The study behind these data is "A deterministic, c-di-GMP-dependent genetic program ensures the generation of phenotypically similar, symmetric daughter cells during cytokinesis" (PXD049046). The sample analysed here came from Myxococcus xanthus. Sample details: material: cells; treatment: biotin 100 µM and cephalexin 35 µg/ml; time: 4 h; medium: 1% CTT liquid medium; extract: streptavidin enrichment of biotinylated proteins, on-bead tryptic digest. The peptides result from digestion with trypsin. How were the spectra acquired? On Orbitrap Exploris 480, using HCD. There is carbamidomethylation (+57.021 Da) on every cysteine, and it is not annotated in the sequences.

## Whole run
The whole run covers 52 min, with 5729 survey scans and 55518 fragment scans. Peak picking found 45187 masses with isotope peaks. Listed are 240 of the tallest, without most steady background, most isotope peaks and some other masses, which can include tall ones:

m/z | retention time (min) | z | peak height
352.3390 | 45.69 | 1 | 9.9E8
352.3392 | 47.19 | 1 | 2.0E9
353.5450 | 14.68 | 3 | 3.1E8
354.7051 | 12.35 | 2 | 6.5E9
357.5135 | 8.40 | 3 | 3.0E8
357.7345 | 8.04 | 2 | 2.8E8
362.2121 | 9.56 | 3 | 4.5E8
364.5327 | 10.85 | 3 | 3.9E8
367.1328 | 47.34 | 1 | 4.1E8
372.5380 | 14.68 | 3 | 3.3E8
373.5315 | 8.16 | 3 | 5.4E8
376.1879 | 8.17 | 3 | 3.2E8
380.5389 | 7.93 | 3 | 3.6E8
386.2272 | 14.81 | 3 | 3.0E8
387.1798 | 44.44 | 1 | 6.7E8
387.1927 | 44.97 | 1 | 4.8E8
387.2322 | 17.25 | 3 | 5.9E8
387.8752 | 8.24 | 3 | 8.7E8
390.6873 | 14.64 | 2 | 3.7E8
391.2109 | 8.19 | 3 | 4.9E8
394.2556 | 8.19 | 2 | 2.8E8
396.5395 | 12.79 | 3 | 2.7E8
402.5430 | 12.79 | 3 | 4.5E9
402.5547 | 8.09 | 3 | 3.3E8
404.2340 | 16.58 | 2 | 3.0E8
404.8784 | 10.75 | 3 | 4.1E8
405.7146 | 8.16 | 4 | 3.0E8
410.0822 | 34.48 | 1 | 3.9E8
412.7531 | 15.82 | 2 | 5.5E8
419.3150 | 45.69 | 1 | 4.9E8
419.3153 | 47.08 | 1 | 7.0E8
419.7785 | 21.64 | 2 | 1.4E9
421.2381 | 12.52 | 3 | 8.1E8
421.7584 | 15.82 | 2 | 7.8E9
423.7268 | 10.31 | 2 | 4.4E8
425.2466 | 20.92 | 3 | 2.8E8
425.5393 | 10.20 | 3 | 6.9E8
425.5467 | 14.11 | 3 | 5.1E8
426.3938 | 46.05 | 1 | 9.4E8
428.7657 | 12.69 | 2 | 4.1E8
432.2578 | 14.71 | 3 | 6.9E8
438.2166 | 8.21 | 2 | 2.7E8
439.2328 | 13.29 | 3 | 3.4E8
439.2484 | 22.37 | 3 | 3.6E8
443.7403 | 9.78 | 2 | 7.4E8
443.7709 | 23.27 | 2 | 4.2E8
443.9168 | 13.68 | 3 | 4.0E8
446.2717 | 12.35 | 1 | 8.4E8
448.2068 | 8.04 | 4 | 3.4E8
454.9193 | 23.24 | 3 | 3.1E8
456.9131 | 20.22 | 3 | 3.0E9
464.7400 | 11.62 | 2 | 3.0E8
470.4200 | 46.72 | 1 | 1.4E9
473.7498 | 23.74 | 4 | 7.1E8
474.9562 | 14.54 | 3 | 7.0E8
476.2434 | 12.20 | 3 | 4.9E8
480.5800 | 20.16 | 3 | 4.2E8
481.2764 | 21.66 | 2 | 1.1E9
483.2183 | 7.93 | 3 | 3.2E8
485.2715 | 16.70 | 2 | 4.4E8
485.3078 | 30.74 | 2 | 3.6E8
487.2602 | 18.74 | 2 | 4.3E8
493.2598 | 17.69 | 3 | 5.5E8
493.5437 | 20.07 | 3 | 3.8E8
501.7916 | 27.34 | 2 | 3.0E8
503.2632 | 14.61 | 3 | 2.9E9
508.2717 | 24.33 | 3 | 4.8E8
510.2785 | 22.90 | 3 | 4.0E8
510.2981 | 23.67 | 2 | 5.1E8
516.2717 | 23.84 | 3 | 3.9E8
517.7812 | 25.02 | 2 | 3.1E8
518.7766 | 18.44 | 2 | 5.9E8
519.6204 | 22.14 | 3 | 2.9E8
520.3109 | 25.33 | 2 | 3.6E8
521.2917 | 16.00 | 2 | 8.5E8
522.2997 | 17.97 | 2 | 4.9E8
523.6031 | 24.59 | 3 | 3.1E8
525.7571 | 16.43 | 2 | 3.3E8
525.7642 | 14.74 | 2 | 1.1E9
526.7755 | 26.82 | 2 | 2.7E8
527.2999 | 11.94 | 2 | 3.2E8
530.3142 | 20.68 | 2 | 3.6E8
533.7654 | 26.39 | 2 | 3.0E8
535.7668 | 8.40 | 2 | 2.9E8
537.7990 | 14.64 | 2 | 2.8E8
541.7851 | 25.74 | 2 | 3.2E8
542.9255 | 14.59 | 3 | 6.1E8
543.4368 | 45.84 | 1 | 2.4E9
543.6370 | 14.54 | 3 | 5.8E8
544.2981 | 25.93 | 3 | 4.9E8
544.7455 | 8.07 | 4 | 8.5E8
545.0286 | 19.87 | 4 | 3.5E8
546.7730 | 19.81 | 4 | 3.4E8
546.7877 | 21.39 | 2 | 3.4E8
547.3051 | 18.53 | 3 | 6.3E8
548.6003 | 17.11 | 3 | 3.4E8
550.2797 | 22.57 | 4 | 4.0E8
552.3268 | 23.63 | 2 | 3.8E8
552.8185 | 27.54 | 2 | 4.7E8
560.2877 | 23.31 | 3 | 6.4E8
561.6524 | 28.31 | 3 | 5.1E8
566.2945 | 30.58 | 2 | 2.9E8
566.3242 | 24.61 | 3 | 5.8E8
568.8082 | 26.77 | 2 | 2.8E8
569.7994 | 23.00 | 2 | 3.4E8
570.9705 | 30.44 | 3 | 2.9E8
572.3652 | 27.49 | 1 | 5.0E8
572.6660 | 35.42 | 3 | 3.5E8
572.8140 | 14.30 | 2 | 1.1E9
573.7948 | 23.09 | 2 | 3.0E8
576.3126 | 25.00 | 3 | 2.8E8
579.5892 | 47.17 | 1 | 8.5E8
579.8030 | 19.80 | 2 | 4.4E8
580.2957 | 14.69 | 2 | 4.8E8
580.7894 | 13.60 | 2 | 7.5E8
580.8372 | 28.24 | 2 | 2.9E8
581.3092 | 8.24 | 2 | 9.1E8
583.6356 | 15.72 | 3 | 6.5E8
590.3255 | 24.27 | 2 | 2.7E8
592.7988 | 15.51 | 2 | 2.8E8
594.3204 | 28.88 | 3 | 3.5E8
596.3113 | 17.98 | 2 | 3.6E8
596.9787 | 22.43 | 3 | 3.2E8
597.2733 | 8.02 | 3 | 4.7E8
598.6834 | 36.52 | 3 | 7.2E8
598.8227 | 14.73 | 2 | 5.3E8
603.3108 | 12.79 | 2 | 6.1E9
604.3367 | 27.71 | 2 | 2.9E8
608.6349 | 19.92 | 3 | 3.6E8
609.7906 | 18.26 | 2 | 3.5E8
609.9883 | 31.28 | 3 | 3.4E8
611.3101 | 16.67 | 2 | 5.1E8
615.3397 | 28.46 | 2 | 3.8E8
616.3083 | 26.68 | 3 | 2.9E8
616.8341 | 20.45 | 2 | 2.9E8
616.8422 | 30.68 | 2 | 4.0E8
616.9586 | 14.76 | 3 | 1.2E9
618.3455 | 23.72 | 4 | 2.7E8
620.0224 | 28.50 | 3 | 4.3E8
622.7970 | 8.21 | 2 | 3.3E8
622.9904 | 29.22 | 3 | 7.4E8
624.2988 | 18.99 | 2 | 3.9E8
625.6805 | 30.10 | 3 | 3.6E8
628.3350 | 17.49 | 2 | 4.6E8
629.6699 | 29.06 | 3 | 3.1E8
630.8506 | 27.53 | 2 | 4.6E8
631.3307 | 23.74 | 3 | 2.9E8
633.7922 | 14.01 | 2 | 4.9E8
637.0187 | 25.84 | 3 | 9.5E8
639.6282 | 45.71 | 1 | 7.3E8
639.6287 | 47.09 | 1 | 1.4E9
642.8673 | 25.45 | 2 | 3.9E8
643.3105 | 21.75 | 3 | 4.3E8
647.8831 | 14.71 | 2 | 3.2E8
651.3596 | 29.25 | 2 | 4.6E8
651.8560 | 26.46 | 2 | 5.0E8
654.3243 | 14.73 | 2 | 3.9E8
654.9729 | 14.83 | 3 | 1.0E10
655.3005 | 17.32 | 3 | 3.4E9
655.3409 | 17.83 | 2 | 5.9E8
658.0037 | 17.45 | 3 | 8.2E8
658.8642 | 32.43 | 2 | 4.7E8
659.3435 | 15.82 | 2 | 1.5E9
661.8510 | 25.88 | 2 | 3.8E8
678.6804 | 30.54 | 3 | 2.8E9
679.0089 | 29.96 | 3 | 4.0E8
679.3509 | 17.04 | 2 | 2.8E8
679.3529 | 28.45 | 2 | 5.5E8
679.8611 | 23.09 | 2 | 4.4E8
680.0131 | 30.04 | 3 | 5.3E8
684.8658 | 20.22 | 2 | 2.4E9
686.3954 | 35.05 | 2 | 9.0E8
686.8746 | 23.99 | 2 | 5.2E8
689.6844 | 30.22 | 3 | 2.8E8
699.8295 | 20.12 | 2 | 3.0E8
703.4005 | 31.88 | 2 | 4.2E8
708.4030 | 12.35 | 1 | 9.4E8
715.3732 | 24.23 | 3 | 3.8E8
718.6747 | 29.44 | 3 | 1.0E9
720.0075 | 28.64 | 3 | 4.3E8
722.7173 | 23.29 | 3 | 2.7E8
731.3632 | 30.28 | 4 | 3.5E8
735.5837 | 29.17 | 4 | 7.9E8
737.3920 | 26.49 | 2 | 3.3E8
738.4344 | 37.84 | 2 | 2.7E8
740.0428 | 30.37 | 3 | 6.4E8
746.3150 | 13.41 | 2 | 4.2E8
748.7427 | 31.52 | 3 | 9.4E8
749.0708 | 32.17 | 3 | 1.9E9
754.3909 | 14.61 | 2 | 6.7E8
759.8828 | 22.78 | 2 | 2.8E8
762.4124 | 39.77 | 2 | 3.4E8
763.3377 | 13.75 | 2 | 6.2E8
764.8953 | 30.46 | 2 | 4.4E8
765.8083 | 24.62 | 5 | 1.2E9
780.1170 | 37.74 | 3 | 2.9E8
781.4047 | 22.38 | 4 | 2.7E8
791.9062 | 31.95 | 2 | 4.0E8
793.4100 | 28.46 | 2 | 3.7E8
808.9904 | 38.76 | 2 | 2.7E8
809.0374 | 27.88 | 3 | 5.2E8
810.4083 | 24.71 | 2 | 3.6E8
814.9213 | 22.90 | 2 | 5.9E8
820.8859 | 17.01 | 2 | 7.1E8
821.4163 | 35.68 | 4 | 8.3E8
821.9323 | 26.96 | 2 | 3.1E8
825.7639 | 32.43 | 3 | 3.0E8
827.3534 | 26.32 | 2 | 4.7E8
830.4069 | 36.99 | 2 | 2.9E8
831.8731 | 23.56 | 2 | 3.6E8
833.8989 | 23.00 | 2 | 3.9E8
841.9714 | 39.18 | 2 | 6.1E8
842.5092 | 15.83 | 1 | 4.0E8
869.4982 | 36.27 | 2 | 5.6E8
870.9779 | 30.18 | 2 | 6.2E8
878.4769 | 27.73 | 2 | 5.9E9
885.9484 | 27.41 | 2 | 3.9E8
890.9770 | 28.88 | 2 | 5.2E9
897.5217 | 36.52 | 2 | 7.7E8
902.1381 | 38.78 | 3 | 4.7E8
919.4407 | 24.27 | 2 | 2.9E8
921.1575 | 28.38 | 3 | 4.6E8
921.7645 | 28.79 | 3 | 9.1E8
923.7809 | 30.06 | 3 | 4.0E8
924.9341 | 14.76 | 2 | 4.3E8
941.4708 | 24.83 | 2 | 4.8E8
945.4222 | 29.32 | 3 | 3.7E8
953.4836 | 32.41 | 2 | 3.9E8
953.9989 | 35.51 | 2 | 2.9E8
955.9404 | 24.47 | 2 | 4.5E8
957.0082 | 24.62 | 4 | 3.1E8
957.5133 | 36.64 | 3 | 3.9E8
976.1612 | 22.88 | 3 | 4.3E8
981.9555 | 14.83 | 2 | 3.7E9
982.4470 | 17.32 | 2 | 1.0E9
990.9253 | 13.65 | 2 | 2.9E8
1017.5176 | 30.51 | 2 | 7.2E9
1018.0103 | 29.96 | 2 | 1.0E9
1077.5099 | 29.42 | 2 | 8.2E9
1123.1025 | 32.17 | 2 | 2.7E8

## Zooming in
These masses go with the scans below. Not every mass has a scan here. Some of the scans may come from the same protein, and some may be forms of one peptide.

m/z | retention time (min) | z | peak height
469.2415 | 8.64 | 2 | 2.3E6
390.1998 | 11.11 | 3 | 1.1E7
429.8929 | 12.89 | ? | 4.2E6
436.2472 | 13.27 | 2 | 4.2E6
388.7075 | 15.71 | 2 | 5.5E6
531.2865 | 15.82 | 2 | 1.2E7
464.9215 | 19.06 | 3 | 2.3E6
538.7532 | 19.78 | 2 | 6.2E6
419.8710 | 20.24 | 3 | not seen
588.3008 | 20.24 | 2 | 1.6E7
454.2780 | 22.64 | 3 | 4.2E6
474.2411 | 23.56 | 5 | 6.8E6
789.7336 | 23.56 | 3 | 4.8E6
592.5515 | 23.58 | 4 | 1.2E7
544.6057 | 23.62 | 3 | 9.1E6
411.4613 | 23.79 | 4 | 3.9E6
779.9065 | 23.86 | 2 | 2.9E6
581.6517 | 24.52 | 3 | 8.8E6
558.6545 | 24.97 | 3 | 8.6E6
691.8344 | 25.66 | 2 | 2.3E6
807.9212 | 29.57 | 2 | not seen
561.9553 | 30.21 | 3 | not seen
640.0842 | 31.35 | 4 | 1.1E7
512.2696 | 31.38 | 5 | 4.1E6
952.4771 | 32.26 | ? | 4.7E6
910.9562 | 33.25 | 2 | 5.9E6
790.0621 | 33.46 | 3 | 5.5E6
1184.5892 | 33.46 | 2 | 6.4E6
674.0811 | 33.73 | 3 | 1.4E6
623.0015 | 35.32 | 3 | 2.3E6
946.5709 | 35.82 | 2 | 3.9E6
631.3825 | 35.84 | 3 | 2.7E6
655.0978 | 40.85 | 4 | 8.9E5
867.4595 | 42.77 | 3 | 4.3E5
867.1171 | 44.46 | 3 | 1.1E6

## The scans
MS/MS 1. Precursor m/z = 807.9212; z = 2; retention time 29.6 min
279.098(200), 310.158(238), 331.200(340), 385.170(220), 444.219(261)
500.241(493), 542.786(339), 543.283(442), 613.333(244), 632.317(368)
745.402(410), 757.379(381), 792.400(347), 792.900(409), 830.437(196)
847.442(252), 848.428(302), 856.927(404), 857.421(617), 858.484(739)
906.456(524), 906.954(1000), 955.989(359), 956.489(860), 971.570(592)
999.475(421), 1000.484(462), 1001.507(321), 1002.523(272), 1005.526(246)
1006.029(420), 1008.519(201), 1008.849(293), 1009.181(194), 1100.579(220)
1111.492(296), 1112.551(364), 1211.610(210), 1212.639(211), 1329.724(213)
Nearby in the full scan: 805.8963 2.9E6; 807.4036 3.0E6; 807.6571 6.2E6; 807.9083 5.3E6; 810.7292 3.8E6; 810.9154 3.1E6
Proposed peptide: DVAGSDVIIITAGMPR 80%
Protein: Malate dehydrogenase (mdh, Q6ZZC6), if the peptide is right
Fragment annotation:
- y8, 858.48
- y9, 971.57
- y7, 745.40
- b8, 757.38
- y6, 632.32
- y13, 1329.72
- b13, 1212.64

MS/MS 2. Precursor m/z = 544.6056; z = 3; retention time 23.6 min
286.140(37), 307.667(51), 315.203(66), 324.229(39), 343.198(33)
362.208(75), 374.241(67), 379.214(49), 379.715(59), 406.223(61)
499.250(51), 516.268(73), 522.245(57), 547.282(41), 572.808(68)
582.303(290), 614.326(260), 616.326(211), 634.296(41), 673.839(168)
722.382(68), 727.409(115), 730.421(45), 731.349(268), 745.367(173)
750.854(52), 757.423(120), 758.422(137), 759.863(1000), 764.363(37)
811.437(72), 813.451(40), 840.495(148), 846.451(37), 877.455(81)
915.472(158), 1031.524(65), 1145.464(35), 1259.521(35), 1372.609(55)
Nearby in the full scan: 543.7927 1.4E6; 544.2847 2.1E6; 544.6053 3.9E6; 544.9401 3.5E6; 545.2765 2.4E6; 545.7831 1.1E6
Proposed peptide: LGDDSLWDRAEGGLK 99%
Protein: Threonine--tRNA ligase (thrS, Q1D6E3)
Fragment annotation:
- y14^2, 759.86
- y13^2, 731.35
- y11^2, 616.33
- y12^2, 673.84
- y9^2, 516.27
- y10^2, 572.81
- y4, 374.24
- y9, 1031.52
- b13, 1372.61
- y14-H2O^2, 750.85
- y7, 730.42
- b3, 286.14

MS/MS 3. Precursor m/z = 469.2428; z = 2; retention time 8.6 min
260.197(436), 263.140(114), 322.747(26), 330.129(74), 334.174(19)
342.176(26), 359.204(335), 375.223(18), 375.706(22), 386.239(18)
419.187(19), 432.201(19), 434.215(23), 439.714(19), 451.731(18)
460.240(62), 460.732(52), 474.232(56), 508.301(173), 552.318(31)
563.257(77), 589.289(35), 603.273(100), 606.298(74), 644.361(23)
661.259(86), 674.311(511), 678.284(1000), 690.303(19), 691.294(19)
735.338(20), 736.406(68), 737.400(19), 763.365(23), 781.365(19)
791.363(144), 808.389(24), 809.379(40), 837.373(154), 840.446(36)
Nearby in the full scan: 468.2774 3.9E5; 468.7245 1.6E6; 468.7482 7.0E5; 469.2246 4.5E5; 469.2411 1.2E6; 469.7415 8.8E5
Proposed peptide: RYGGEDLK 90%
Protein: Threonine--tRNA ligase (thrS, Q1D6E3)
Fragment annotation:
- b6, 678.28
- y2, 260.20
- b7, 791.36
- b6-NH3, 661.26
- b5, 563.26
- p-H2O^2, 460.24
- p-NH3^2, 460.73
- b4, 434.22
- y7-H2O, 763.37
- y7, 781.37
- y3, 375.22
Apparently also in the isolation window: VYAEDPSR (2+, m/z 468.72): b2 263.14, b3 334.17, y3 359.20, y4 474.23, y5 603.27, y6 674.31, y7 837.37

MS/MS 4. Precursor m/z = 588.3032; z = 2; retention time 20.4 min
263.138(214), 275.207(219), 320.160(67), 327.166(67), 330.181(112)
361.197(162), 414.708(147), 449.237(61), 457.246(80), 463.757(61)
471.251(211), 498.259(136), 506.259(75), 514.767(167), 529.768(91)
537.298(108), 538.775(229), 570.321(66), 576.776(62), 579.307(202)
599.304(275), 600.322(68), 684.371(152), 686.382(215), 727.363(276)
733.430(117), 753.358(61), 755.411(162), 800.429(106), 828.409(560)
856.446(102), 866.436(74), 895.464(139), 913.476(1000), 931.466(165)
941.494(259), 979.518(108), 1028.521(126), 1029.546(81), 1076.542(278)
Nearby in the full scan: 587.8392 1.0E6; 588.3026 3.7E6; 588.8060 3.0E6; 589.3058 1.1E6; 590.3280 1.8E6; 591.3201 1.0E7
Proposed peptide: VYGTAFFDKK 90%
Protein: Threonine--tRNA ligase (thrS, Q1D6E3)
Fragment annotation:
- y8, 913.48
- y9, 1076.54
- y9^2, 538.78
- y2, 275.21
- b2, 263.14
- p-H2O^2, 579.31
- y6, 755.41
- y5, 684.37
- y8-H2O, 895.46
- y4, 537.30
- y7, 856.45
- y9-H2O^2, 529.77
- y8^2, 457.25
- b3, 320.16
Apparently also in the isolation window: FSLTQTHWR (2+, m/z 588.30): y2 361.20, b4 449.24, y3 498.26, y4 599.30, y5 727.36, y6 828.41, y7 941.49, y8 1028.52

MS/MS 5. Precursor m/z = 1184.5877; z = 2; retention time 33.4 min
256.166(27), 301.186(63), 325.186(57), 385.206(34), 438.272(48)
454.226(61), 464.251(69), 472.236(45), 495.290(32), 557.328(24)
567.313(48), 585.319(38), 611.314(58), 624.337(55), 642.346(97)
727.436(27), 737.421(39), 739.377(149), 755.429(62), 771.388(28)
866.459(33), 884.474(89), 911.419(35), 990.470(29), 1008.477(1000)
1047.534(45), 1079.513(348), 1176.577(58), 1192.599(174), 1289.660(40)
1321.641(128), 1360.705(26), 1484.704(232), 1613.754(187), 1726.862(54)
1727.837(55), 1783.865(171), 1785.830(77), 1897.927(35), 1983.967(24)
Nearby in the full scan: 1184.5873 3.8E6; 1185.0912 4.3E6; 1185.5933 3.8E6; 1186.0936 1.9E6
Proposed peptide: AALESLGLEYELAPGDGAFYGPK 99%
Protein: Threonine--tRNA ligase (thrS, Q1D6E3)
Fragment annotation:
- y10, 1008.48
- y11, 1079.51
- y14, 1484.70
- y15, 1613.75
- y12, 1192.60
- y17, 1783.87
- y7, 739.38
- y13, 1321.64
- b7, 642.35
- b9, 884.47
- y4, 464.25
- y3, 301.19
- b8, 755.43
- b5-H2O, 454.23
- b11, 1176.58
- y5, 611.31
- b7-H2O, 624.34
- b6-H2O, 567.31
- b5, 472.24
- b10, 1047.53
- b12, 1289.66
- b8-H2O, 737.42
- b6, 585.32
- y9, 911.42
- b4, 385.21
- b9-H2O, 866.46
- y10-H2O, 990.47
- b3, 256.17
- a8, 727.44
- b13, 1360.71
- y19, 1983.97
- a6, 557.33

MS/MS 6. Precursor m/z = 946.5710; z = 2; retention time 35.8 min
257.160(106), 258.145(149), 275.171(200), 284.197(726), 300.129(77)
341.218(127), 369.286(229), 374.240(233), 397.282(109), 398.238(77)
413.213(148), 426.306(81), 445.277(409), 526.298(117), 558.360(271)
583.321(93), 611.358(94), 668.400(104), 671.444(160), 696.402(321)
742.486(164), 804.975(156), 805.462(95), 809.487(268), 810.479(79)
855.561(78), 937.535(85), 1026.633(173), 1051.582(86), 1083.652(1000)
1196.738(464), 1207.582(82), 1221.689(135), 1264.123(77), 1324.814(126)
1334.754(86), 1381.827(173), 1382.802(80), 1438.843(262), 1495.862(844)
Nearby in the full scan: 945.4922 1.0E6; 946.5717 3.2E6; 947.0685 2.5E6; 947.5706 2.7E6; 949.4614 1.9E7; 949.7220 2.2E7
Proposed peptide: IGLIGGGQIGGNLALLAVQK 99%
Protein: Malate dehydrogenase (mdh, Q6ZZC6)
Fragment annotation:
- y11, 1083.65
- y16, 1495.86
- b3, 284.20
- y12, 1196.74
- y4, 445.28
- b8, 696.40
- y5, 558.36
- b9, 809.49
- y15, 1438.84
- y3, 374.24
- a4, 369.29
- y2, 275.17
- y14, 1381.83
- y10, 1026.63
- y7, 742.49
- y6, 671.44
- y17^2, 804.98
- y2-NH3, 258.15
- b14, 1221.69
- internal-GLIG, 341.22
- b4, 397.28
- y2-H2O, 257.16
- y8, 855.56
- internal-GGGQ, 300.13

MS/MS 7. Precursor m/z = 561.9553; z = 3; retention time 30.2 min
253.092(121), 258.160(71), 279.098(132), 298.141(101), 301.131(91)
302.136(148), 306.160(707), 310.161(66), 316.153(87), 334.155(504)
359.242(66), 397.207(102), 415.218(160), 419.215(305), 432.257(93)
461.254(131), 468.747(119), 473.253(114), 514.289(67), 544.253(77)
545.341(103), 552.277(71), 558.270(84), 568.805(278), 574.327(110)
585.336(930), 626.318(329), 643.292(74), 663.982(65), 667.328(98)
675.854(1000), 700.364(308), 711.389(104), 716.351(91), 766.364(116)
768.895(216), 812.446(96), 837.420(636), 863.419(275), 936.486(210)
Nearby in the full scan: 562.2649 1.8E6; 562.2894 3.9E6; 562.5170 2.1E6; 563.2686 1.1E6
Proposed peptide: FWVDSLVHDPEALR 99%
Protein: 2-amino-3-carboxymuconate-6-semialdehyde decarboxylase (BHS09_04725, A0AAE6FVZ0)
Fragment annotation:
- y12^2, 675.85
- y5, 585.34
- a2, 306.16
- y7, 837.42
- b2, 334.16
- y11^2, 626.32
- y6, 700.36
- y7^2, 419.22
- y10^2, 568.81
- y13^2, 768.90
- y8, 936.49
- b3-H2O, 415.22
- internal-VDS, 302.14
- internal-HD, 253.09
- y8^2, 468.75
- internal-PEA, 298.14
- internal-DSL, 316.15
- y3, 359.24

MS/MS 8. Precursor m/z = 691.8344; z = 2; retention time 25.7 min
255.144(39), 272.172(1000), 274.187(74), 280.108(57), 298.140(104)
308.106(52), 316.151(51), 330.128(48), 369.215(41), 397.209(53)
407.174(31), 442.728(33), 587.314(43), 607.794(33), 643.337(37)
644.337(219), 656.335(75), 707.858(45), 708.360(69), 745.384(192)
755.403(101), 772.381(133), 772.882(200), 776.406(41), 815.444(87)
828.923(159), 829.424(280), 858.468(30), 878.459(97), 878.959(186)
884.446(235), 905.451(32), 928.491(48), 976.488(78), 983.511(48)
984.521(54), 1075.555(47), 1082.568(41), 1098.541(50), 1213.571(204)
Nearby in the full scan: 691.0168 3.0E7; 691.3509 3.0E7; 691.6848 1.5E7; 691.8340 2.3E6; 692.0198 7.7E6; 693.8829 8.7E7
Proposed peptide: CFVAEALGCSIR 90%
Protein: Malate dehydrogenase (mdh, Q6ZZC6)
Fragment annotation:
- y9, 976.49
- a2, 280.11
- b2, 308.11
- y10, 1075.56
- y7, 776.41
- y8, 905.45
- b3, 407.17
Apparently also in the isolation window: GALREEVEVDDLTGSIDPR (3+, m/z 691.02): y2 272.17, y5 587.31, y6 644.34, b6 656.34, y7 745.38, b7 755.40, y8 858.47, b8 884.45, b9 983.51, b10 1098.54, b11 1213.57

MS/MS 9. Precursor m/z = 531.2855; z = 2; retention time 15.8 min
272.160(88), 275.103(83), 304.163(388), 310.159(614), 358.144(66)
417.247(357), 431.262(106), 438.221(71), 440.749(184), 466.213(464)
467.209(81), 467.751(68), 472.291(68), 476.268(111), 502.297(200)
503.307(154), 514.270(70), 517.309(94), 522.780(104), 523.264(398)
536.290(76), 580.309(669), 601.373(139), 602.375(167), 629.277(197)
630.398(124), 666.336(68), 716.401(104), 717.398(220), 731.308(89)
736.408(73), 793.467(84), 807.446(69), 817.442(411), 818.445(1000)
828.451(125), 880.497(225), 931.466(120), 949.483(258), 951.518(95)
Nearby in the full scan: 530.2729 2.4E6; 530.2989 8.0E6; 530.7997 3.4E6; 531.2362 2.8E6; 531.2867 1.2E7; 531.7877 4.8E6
Proposed peptide: IMTDVAGNIK 90%
Protein: Malate dehydrogenase (mdh, Q6ZZC6)
Fragment annotation:
- y8, 817.44
- y5, 502.30
- y6, 601.37
- y9-NH3, 931.47
- y4, 431.26
- p-NH3^2, 522.78
- y7, 716.40

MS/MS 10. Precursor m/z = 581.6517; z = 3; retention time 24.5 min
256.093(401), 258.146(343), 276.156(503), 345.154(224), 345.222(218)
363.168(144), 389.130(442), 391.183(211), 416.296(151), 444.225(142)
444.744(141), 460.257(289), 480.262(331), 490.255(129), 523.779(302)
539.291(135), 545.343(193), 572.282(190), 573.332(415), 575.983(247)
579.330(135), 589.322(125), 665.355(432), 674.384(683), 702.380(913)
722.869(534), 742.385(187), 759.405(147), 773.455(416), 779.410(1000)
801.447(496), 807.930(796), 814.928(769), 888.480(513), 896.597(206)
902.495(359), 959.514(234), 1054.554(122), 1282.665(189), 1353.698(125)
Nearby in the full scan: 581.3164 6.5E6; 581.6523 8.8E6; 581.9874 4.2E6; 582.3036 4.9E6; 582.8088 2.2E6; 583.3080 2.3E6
Proposed peptide: KPGMSREDLLEINLK 60%
Protein: Malate dehydrogenase (mdh, Q6ZZC6), if the peptide is right
Fragment annotation:
- y14^2, 807.93
- p-NH3^3, 575.98
- b13^2, 742.39
- y13^2, 759.41

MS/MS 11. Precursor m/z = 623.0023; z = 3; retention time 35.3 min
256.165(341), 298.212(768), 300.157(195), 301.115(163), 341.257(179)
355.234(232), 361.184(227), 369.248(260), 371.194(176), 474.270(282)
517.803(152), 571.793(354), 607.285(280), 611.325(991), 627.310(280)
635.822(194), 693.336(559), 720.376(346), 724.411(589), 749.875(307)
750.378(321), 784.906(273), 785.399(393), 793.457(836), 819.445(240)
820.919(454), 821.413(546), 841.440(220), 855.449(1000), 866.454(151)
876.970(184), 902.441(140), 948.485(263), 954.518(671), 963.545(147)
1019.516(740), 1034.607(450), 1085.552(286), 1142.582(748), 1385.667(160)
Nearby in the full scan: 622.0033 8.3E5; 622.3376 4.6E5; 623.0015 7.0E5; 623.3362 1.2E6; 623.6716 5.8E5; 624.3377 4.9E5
Proposed peptide: LLAALDQGMVMIHLDAR 99%
Protein: Stringent starvation protein B (BHS09_09805, A0AAE6FY22)
Fragment annotation:
- y7, 855.45
- y5, 611.33
- b3, 298.21
- y10, 1142.58
- y8, 954.52
- y6, 724.41
- y12^2, 693.34
- y15^2+i, 821.41
- y15^2, 820.92
- y14^2, 785.40
- y10^2, 571.79
- internal-LAA, 256.17
- y13^2+i, 750.38
- y13^2, 749.88
- y9, 1085.55
- y4, 474.27
- y11-NH3^2, 627.31
- b4, 369.25
- y3, 361.18
- internal-ALD, 300.16
- y11^2, 635.82
- a4, 341.26
- internal-AALD, 371.19
- internal-DQG, 301.12
- y12, 1385.67

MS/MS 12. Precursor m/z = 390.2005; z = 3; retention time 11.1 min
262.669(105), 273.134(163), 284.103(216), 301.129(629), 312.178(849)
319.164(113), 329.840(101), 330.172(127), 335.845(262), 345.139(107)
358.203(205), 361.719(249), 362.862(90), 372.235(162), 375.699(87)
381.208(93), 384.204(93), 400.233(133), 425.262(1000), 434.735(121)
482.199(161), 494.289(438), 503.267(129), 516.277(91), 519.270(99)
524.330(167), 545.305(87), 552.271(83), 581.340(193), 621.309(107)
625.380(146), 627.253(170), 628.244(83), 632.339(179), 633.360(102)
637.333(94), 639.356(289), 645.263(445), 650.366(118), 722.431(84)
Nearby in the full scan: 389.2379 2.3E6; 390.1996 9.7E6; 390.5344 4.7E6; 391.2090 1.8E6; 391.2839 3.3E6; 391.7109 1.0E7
Proposed peptide: YHTQDVLHR 99%
Protein: Threonine--tRNA ligase (thrS, Q1D6E3)
Fragment annotation:
- y3, 425.26
- y2, 312.18
- b2, 301.13
- b5, 645.26
- y5, 639.36
- y8^3, 335.85
- b5-H2O, 627.25
- y4, 524.33
- a2, 273.13
- internal-HTQD, 482.20
- y8^2, 503.27
- y7^2, 434.74
- internal-TQD, 345.14
- y4^2, 262.67
- y6-NH3^2, 375.70

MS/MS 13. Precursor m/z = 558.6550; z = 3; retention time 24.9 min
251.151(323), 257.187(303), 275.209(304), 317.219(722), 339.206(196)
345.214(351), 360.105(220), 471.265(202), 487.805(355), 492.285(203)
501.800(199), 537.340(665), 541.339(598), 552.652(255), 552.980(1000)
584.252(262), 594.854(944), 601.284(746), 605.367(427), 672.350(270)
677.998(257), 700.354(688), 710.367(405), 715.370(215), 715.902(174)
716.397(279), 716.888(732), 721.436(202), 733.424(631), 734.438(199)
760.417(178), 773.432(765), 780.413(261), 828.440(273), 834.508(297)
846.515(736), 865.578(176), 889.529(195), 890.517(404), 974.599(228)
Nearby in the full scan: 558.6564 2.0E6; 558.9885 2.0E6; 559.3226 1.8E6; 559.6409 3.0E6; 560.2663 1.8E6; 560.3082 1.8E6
Proposed peptide: KLDEDVKLQIFTPK 99%
Protein: Threonine--tRNA ligase (thrS, Q1D6E3)
Fragment annotation:
- p-NH3^3, 552.98
- y10^2, 594.85
- y13^2, 773.43
- b5, 601.28
- y7, 846.52
- y12^2, 716.89
- b6, 700.35
- y9^2, 537.34
- y6, 733.42
- y5, 605.37
- y8^2, 487.81
- y3, 345.21
- y6-NH3, 716.40
- b7, 828.44
- b5-NH3, 584.25
- p-H2O^3, 552.65
- y8, 974.60
- internal-DED, 360.11
- y4, 492.29
- b8^2, 471.27
- b3-H2O, 339.21
- b12^2, 715.90

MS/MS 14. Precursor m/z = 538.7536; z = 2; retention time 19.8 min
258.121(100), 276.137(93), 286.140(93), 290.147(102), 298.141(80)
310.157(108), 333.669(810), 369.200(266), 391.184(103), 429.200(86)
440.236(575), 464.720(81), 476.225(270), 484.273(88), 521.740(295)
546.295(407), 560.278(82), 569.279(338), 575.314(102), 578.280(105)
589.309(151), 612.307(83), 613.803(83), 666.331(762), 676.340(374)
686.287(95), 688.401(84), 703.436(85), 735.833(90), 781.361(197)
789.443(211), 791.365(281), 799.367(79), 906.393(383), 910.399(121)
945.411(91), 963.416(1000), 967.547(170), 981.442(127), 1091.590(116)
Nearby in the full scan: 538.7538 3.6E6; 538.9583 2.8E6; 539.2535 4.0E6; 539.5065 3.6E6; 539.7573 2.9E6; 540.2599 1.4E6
Proposed peptide: LGDDSLWDR 99%
Protein: Threonine--tRNA ligase (thrS, Q1D6E3)
Fragment annotation:
- y8, 963.42
- y7, 906.39
- y5, 676.34
- y6, 791.37
- y3, 476.23
- y4, 589.31
- y2, 290.15
- b3, 286.14
- y8-H2O, 945.41
Apparently also in the isolation window: QFVESFHANIAEDPEAHGR (4+, m/z 539.26): y3 369.20, y4 440.24, y5 569.28, y6 666.33, y7 781.36, y8 910.40, y9 981.44

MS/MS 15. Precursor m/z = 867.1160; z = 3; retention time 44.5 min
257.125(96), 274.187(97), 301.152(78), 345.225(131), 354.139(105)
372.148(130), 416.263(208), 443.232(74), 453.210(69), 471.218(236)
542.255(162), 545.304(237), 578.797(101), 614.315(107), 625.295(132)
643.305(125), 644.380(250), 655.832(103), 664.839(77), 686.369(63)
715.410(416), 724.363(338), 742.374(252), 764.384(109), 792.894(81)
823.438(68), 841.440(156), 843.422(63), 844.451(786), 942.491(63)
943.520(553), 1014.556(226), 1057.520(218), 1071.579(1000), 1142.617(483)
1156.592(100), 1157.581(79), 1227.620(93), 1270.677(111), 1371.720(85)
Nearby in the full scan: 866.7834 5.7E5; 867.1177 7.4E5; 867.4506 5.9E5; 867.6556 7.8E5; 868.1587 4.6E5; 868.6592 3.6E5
Proposed peptide: AGGADVATVVTDVATQAGAVEAVEAAVR at M+1 90%
Protein: 3-oxoacyl-(Acyl-carrier-protein) reductase (MXAN_6909, Q1CX50)
Fragment annotation:
- y11, 1071.58
- y8, 844.45
- y9, 943.52
- y12, 1142.62
- y7, 715.41
- b9-H2O, 724.36
- b9, 742.37
- y6, 644.38
- y5, 545.30
- b6, 471.22
- y10, 1014.56
- b12, 1057.52
- y4, 416.26
- b7, 542.26
- b10, 841.44
- b8-H2O, 625.30
- y3, 345.23
- b5, 372.15
- b8, 643.31
- y13, 1270.68
- b5-H2O, 354.14
- b13, 1156.59
- y2, 274.19
- b4, 257.13
- b14, 1227.62
- y14, 1371.72
- internal-ATQ, 301.15
- b6-H2O, 453.21
- b10-H2O, 823.44
- y14^2, 686.37
- b11, 942.49

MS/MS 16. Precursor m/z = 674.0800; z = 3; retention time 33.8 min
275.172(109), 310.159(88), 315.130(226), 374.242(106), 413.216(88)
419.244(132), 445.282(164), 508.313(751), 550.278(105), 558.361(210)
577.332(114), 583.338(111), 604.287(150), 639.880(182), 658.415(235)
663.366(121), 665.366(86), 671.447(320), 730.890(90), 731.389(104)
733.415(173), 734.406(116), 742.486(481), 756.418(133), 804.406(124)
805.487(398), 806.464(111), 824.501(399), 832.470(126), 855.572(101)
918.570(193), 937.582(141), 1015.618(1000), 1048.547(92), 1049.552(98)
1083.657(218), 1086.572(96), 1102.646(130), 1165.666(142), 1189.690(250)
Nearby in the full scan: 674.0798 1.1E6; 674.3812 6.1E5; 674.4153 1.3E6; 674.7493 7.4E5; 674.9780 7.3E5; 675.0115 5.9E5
Relative to scan 6, this peptide measures about 128.09 Da heavier. The peaks in common include scan 6's y2, y3, y4, y5, y6, y7, y8 and y11. Shifted by that mass: scan 6's b8 to 824.50 (b9 here), b9 to 937.58 (b10 here).
Proposed peptide: KIGLIGGGQIGGNLALLAVQK 90%
Protein: Malate dehydrogenase (mdh, Q6ZZC6)
Fragment annotation:
- y7, 742.49
- b9, 824.50
- y6, 671.45
- y11, 1083.66
- y5, 558.36
- b14^2, 639.88
- y4, 445.28
- b13, 1165.67
- b10, 937.58
- b13^2, 583.34
- y2, 275.17
- y3, 374.24
- y8, 855.57
Apparently also in the isolation window: SASSPLFGDLLLK (2+, m/z 674.38): y6 658.42, y7 805.49, y8 918.57, y9 1015.62, y10 1102.65, y11 1189.69

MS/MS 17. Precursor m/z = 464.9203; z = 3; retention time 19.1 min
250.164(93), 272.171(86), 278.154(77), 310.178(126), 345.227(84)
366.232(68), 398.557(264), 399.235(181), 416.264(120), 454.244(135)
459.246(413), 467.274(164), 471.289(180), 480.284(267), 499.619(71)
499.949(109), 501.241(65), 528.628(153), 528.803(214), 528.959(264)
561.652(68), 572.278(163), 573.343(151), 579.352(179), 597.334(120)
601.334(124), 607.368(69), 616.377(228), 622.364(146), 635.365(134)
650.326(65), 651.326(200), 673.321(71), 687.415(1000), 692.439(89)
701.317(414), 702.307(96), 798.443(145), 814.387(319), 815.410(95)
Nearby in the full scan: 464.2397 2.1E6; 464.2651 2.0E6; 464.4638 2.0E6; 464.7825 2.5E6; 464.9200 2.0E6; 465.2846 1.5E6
Proposed peptide: TREGGAELVGLYK 99%
Protein: Malate dehydrogenase (mdh, Q6ZZC6)
Fragment annotation:
- b7, 701.32
- p-NH3^3, 459.25
- y4, 480.28
- y5, 579.35
- b6, 572.28
- y2, 310.18
- y6, 692.44
- b5, 501.24
Apparently also in the isolation window: LQASLAGLR (2+, m/z 464.78): y3 345.23, y4 416.26, y6 616.38, y7 687.42

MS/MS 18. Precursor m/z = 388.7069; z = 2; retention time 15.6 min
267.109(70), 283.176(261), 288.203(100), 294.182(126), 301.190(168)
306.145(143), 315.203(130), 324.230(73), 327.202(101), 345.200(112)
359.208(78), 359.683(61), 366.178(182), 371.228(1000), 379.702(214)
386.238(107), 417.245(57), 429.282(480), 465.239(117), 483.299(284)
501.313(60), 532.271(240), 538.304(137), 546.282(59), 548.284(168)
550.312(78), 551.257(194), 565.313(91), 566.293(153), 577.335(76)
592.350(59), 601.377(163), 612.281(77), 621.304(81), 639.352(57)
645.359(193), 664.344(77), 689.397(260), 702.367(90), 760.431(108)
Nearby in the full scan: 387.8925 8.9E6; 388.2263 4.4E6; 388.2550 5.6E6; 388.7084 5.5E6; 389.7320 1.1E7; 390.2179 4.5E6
Proposed peptide: MAQNGKK 30%
Protein: Malate dehydrogenase (mdh, Q6ZZC6), if the peptide is right
Fragment annotation:
- p-H2O^2, 379.70
- y6, 645.36
- y3-NH3, 315.20
- b6-H2O, 612.28

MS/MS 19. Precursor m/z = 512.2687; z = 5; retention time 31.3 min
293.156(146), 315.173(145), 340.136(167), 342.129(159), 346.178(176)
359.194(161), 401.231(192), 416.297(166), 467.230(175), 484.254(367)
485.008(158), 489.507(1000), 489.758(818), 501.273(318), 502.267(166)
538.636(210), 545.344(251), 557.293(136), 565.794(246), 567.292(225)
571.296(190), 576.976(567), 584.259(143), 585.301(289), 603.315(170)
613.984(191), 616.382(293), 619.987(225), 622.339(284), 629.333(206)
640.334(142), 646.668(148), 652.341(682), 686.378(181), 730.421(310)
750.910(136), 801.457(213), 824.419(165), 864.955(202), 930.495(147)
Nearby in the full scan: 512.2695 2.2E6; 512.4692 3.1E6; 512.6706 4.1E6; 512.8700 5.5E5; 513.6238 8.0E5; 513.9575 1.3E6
Proposed peptide: EKPFTPEDLEKIEAEANAELKR 99%
Protein: Threonine--tRNA ligase (thrS, Q1D6E3)
Fragment annotation:
- y17^3, 652.34
- y15^3, 576.98
- b4-H2O, 484.25
- y9^2, 501.27
- y6, 730.42
- y5, 616.38
- b5-H2O, 585.30
- y11^2, 622.34
- y4, 545.34
- y10^2, 565.79
- y16^3, 619.99
- y7, 801.46
- y14^3, 538.64
- y15^2, 864.96
- y7^2, 401.23
- y12^2, 686.38
- internal-PFT, 346.18
- b5, 603.32
- y3, 416.30
- b4, 502.27
- internal-PED, 342.13
- y8, 930.50
- b5-H2O^2, 293.16
- internal-PEDLE, 584.26
- y13^2, 750.91

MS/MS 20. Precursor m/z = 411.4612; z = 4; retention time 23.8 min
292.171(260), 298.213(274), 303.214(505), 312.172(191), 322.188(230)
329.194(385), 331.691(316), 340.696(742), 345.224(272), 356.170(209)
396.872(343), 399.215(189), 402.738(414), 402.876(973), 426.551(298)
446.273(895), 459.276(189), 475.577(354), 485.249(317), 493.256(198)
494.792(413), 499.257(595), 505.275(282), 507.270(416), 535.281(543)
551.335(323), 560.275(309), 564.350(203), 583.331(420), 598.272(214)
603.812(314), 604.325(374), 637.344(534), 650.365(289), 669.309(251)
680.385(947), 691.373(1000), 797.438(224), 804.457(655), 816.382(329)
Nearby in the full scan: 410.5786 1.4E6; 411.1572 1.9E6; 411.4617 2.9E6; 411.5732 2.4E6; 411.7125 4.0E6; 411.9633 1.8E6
Proposed peptide: FAFAHGGGAFPHTLGR 99%
Protein: 2-amino-3-carboxymuconate-6-semialdehyde decarboxylase (BHS09_04725, A0AAE6FVZ0)
Fragment annotation:
- y12^3, 402.88
- y6, 680.39
- y4, 446.27
- y6^2, 340.70
- y15^3, 499.26
- y11^2, 535.28
- y5, 583.33
- y14^3, 475.58
- b9, 816.38
- y6-H2O^2, 331.69
- y12^2, 603.81
- y13^3, 426.55
- y3, 345.22
- y5^2, 292.17
- internal-FAH, 356.17

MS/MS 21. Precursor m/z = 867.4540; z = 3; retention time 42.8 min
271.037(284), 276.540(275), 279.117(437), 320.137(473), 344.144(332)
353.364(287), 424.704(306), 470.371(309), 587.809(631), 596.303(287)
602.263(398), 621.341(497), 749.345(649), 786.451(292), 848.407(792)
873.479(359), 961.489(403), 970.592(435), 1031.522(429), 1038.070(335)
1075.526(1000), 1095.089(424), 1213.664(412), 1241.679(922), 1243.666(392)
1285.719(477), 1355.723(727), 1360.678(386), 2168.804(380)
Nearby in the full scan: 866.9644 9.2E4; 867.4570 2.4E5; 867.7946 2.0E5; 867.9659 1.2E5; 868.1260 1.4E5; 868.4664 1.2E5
Proposed peptide: (pyro)-QHAPNAFVINVANPLDAMVFALHK 90%
Protein: Malate dehydrogenase (mdh, Q6ZZC6)
Fragment annotation:
- b10, 1075.53
- y11, 1241.68
- b8, 848.41
- y12, 1355.72
- b7, 749.35
- b11^2, 587.81
- y11^2, 621.34
- b3, 320.14
- y9, 1031.52
- b9, 961.49
- b6, 602.26
- b8^2, 424.70

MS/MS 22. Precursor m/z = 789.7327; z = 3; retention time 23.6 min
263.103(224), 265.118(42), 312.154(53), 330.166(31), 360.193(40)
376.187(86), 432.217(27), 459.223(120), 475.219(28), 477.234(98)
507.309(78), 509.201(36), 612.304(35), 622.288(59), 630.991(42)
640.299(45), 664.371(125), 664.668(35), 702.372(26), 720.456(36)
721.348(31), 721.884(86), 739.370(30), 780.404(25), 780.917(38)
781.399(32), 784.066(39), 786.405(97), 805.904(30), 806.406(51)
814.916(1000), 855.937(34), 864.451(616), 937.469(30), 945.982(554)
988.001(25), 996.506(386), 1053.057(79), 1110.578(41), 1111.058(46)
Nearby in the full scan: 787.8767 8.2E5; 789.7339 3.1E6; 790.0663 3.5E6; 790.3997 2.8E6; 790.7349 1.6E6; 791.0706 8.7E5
Proposed peptide: FDLTYVGEDNAEHRPVVLHR 99%
Protein: Threonine--tRNA ligase (thrS, Q1D6E3)
Fragment annotation:
- y14^2, 814.92
- y15^2, 864.45
- y16^2, 945.98
- y17^2, 996.51
- b2, 263.10
- y11^2, 664.37
- b4-H2O, 459.22
- b4, 477.23
- y13^2, 786.41
- y12^2, 721.88
- b3, 376.19
- y18^2, 1053.06
- y8^2, 507.31
- b5-H2O, 622.29
- internal-DLT-H2O, 312.15
- y14-NH3^2, 806.41
- b5, 640.30
- internal-TY, 265.12
- y6, 720.46
- a5, 612.30
- y15-NH3^2, 855.94
- internal-DLT, 330.17
- b6, 739.37
- y16-NH3^2, 937.47
- y14-H2O^2, 805.90
- y18^3, 702.37
- y17-NH3^2, 988.00

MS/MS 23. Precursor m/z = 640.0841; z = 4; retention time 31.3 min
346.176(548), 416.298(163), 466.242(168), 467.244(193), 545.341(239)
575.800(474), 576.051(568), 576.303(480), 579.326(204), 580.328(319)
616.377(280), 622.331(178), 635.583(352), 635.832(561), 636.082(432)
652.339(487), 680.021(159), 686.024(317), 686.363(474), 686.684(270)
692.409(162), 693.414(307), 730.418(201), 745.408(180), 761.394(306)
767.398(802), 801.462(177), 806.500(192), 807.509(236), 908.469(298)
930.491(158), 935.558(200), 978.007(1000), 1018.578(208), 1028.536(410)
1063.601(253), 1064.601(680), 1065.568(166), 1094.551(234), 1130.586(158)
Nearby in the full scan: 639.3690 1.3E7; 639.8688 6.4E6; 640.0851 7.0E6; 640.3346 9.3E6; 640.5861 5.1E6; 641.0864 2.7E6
Same neutral mass as scan 19, in a different charge state and at about the same time. Shared peaks include scan 19's y3, y4, y5, y6, y7, y8, y11^2 and y17^3.
Proposed peptide: EKPFTPEDLEKIEAEANAELKR 99%
Protein: Threonine--tRNA ligase (thrS, Q1D6E3)
Fragment annotation:
- y17^2, 978.01
- y20^3, 767.40
- y20^4+i, 576.05
- p-NH3^4, 635.83
- internal-PFT, 346.18
- y17^3, 652.34
- y20^4+2i, 576.30
- y20^4, 575.80
- y18^3+i, 686.36
- p-NH3^4+i, 636.08
- y18^2, 1028.54
- p-H2O^4, 635.58
- y18^3, 686.02
- y5, 616.38
- y4, 545.34
- y6, 730.42
- y11^2, 622.33
- y7, 801.46
- y3, 416.30
- y10, 1130.59
- y8, 930.49

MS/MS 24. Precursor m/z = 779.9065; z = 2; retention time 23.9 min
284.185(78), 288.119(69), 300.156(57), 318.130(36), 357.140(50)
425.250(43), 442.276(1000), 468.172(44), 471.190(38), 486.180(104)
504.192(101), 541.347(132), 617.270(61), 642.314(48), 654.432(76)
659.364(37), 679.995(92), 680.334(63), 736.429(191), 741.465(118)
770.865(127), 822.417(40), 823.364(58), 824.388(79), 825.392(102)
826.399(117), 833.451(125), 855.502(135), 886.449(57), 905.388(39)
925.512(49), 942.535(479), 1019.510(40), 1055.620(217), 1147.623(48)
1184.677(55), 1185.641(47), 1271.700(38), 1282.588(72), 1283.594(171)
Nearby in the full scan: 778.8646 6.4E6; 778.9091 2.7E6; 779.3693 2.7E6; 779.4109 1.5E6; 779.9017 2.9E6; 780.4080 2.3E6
Proposed peptide: ADTSEISNSLVPLGR 99%
Protein: Tetratricopeptide repeat protein (BHS09_11685, A0AAE6FYI9)
Fragment annotation:
- y4, 442.28
- y9, 942.54
- y10, 1055.62
- y8, 855.50
- y5, 541.35
- y7, 741.47
- b5-H2O, 486.18
- b5, 504.19
- y6, 654.43
- b3, 288.12
- b6, 617.27
- y11, 1184.68
- b4-H2O, 357.14
- y9-NH3, 925.51
- y4-NH3, 425.25
- b9, 905.39
- y12, 1271.70
- internal-TSE, 318.13

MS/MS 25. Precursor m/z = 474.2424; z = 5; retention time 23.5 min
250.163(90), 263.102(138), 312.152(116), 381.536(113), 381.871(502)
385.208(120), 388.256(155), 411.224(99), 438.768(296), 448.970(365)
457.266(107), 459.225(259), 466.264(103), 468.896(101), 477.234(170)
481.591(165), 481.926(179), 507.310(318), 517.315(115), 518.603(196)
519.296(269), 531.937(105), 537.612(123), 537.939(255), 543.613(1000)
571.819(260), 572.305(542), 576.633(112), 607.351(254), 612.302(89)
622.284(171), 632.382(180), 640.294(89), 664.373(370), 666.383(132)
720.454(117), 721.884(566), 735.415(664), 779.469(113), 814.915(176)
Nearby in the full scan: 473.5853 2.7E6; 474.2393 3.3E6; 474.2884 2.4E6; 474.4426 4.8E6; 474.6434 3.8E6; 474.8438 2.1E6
The same neutral mass as scan 22, at another charge and at about the same time. Shared peaks include that scan's b2, b4, b5, y6, y8^2, y11^2, y12^2 and y14^2.
Proposed peptide: FDLTYVGEDNAEHRPVVLHR 99%
Protein: Threonine--tRNA ligase (thrS, Q1D6E3)
Fragment annotation:
- y14^3, 543.61
- y12^2, 721.88
- y11^2, 664.37
- y8^2, 507.31
- b4-H2O, 459.23
- y10^2, 607.35
- y12^3+i, 481.93
- y14^2, 814.92
- b5-H2O, 622.28
- b4, 477.23
- y12^3, 481.59
- b2, 263.10
- y6, 720.45
- y15^3, 576.63
- b5, 640.29
- a5, 612.30

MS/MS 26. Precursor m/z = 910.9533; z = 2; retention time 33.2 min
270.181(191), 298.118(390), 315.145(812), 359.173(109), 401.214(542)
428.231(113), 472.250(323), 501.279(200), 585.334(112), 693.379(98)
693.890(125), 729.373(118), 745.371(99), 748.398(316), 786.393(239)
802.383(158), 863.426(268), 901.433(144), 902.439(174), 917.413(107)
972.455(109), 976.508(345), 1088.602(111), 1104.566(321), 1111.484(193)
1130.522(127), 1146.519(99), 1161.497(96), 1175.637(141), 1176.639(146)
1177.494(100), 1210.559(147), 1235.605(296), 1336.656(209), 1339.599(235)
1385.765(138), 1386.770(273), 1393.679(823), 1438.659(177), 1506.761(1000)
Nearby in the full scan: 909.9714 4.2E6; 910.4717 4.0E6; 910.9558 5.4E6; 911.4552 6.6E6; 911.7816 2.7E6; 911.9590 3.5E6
Proposed peptide: WQLGTMQLDYLAPER 99%
Protein: Threonine--tRNA ligase (thrS, Q1D6E3)
Fragment annotation:
- y13, 1506.76
- y12, 1393.68
- b2, 315.15
- y3, 401.21
- b2-NH3, 298.12
- y8, 976.51
- y4, 472.25
- y9, 1104.57
- y6, 748.40
- y10, 1235.61
- y7, 863.43
- y11, 1336.66
- p-NH3^2, 902.44
- b3, 428.23
- y5, 585.33
- y13-NH3^2, 745.37

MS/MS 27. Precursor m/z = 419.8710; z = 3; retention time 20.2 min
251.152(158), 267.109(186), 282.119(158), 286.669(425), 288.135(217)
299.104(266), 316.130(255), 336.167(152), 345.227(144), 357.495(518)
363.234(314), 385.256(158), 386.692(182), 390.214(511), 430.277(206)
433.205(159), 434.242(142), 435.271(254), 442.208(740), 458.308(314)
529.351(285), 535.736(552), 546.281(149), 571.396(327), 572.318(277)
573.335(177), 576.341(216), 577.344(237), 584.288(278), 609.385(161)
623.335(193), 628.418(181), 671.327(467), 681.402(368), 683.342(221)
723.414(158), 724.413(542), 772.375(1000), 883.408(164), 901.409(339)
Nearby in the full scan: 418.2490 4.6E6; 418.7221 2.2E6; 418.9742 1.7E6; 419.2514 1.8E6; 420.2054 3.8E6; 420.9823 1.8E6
Proposed peptide: GLWETSGHWGK 99%
Protein: Threonine--tRNA ligase (thrS, Q1D6E3)
Fragment annotation:
- y7, 772.38
- y8-H2O^2, 442.21
- y9-NH3^2, 535.74
- y3, 390.21
- y6, 671.33
- y8, 901.41
- y7^2, 386.69
- y8-H2O, 883.41
- internal-SGH, 282.12
- y6^2, 336.17

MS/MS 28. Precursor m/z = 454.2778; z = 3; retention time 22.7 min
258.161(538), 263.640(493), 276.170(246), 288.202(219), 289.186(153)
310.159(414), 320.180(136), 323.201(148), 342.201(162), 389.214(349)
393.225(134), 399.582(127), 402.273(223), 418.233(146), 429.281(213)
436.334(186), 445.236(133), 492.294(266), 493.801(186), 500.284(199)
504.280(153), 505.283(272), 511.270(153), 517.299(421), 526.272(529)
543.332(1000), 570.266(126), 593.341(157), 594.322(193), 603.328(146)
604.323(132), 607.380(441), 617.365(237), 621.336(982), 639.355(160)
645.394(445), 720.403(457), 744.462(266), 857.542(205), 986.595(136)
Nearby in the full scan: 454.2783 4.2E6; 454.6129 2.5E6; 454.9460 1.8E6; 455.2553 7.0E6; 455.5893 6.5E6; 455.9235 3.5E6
Proposed peptide: FKVEIVKDIAAK 99%
Protein: Threonine--tRNA ligase (thrS, Q1D6E3)
Fragment annotation:
- y10^2, 543.33
- b2-H2O, 258.16
- y6, 645.39
- y11^2, 607.38
- y5, 517.30
- y7, 744.46
- b2, 276.17
- b5, 617.37
- y4, 402.27
- y8^2, 429.28
- y8, 857.54
- y9^2, 493.80
- internal-VEI, 342.20
- b4, 504.28
- y3, 289.19
- y6^2, 323.20
- y9, 986.60

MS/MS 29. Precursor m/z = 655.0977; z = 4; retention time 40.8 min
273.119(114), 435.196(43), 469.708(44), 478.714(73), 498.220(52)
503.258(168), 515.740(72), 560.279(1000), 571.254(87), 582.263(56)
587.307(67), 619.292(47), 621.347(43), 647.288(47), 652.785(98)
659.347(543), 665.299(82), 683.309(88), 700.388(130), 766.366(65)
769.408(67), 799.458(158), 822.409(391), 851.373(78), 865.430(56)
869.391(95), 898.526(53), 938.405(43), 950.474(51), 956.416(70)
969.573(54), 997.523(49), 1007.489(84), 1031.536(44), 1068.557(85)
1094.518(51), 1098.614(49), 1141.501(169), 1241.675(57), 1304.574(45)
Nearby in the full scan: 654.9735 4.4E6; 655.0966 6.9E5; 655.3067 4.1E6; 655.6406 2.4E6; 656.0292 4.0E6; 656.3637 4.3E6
Compared with scan 21, the neutral mass is about 17.02 Da heavier. The peaks in common include scan 21's y9, y11 and y11^2. Moved by the same mass: that scan's b6 to 619.29, b7 to 766.37, b8 to 865.43.
Proposed peptide: QHAPNAFVINVANPLDAMVFALHK 60%
Protein: Malate dehydrogenase (mdh, Q6ZZC6), if the peptide is right
Fragment annotation:
- b11-H2O^2, 587.31
- b7, 766.37
- y11, 1241.68
- b8, 865.43
- b6, 619.29
- y9, 1031.54
- y11^2, 621.35
Apparently also in the isolation window: NAHSATTWSGQYVGGAEAR (3+, m/z 654.97): y5 503.26, y6 560.28, b6 582.26, y7 659.35, b7 683.31, y8 822.41, b8 869.39, y9 950.47, y10 1007.49, y11 1094.52, b11 1141.50, b12 1304.57

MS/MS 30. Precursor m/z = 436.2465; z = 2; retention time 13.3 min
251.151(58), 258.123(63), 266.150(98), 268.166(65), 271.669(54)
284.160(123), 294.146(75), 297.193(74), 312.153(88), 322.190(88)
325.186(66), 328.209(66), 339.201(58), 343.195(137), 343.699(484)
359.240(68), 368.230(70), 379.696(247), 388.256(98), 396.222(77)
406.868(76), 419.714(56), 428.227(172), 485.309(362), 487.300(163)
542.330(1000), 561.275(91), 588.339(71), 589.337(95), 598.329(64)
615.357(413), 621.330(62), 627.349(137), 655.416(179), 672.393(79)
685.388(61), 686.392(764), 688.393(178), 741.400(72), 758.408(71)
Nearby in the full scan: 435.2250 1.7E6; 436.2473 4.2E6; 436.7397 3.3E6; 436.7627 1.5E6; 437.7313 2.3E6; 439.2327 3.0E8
Proposed peptide: ESIGPGLAK 98%
Protein: Threonine--tRNA ligase (thrS, Q1D6E3)
Fragment annotation:
- y6, 542.33
- y5, 485.31
- y7, 655.42
- y4, 388.26
- b3-H2O, 312.15
- y7^2, 328.21
- internal-IGPG, 325.19
- internal-IGP, 268.17
- internal-PGLA, 339.20
- y6^2, 271.67

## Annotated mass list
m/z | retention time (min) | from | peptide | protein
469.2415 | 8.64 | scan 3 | RYGGEDLK | thrS
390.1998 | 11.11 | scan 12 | YHTQDVLHR | thrS
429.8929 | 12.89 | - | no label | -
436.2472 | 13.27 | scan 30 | ESIGPGLAK | thrS
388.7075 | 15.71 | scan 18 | MAQNGKK (only a guess) | mdh, if the peptide is right
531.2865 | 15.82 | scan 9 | IMTDVAGNIK | mdh
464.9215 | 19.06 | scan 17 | TREGGAELVGLYK | mdh
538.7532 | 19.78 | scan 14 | LGDDSLWDR | thrS
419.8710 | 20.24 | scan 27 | GLWETSGHWGK | thrS
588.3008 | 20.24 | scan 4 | VYGTAFFDKK | thrS
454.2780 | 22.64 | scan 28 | FKVEIVKDIAAK | thrS
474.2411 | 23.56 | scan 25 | FDLTYVGEDNAEHRPVVLHR | thrS
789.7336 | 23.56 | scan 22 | FDLTYVGEDNAEHRPVVLHR | thrS
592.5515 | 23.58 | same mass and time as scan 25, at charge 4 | FDLTYVGEDNAEHRPVVLHR | thrS
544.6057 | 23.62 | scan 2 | LGDDSLWDRAEGGLK | thrS
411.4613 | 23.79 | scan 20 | FAFAHGGGAFPHTLGR | 2-amino-3-carboxymuconate-6-semialdehyde decarboxylase (A0AAE6FVZ0)
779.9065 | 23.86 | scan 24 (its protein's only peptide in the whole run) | ADTSEISNSLVPLGR | Tetratricopeptide repeat protein (A0AAE6FYI9) (rests on one peptide)
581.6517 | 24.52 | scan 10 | KPGMSREDLLEINLK (uncertain) | mdh, if the peptide is right
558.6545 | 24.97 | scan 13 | KLDEDVKLQIFTPK | thrS
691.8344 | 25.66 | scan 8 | CFVAEALGCSIR | mdh
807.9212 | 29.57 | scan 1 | DVAGSDVIIITAGMPR (uncertain) | mdh, if the peptide is right
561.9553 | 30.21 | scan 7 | FWVDSLVHDPEALR | 2-amino-3-carboxymuconate-6-semialdehyde decarboxylase (A0AAE6FVZ0)
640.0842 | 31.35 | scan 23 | EKPFTPEDLEKIEAEANAELKR | thrS
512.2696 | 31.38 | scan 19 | EKPFTPEDLEKIEAEANAELKR | thrS
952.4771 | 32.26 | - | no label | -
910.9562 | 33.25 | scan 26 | WQLGTMQLDYLAPER | thrS
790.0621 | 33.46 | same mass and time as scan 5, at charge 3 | AALESLGLEYELAPGDGAFYGPK | thrS
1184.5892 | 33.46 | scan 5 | AALESLGLEYELAPGDGAFYGPK | thrS
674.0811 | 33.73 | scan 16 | KIGLIGGGQIGGNLALLAVQK | mdh
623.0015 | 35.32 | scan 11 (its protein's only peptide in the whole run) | LLAALDQGMVMIHLDAR | Stringent starvation protein B (A0AAE6FY22) (rests on one peptide)
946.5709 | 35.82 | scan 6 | IGLIGGGQIGGNLALLAVQK | mdh
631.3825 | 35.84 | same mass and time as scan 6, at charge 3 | IGLIGGGQIGGNLALLAVQK | mdh
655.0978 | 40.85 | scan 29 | QHAPNAFVINVANPLDAMVFALHK (uncertain) | mdh, if the peptide is right
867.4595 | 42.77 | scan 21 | (pyro)-QHAPNAFVINVANPLDAMVFALHK | mdh
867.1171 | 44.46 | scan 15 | AGGADVATVVTDVATQAGAVEAVEAAVR at M+1 | 3-oxoacyl-(Acyl-carrier-protein) reductase (Q1CX50)

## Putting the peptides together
- Scans 2, 3, 4, 5, 12, 13, 14, 19, 22, 23, 25, 26, 27, 28 and 30: 13 peptides of Threonine--tRNA ligase (thrS, Q1D6E3). These scans cover residues 29-37, 54-67, 113-134, 159-170, 223-232, 307-317, 363-371, 435-472, 485-519 and 617-624 of its 642 residues.
- Scans 6, 8, 9, 16, 17 and 21: 6 peptides of Malate dehydrogenase (mdh, Q6ZZC6). These scans cover residues 8-28, 104-137, 160-171 and 215-227 of its 314 residues. Scans 1, 10, 18 and 29 may belong here too.
- Scans 7 and 20: 2 peptides of 2-amino-3-carboxymuconate-6-semialdehyde decarboxylase (BHS09_04725, A0AAE6FVZ0). These scans cover residues 221-236 and 263-276 of its 338 residues.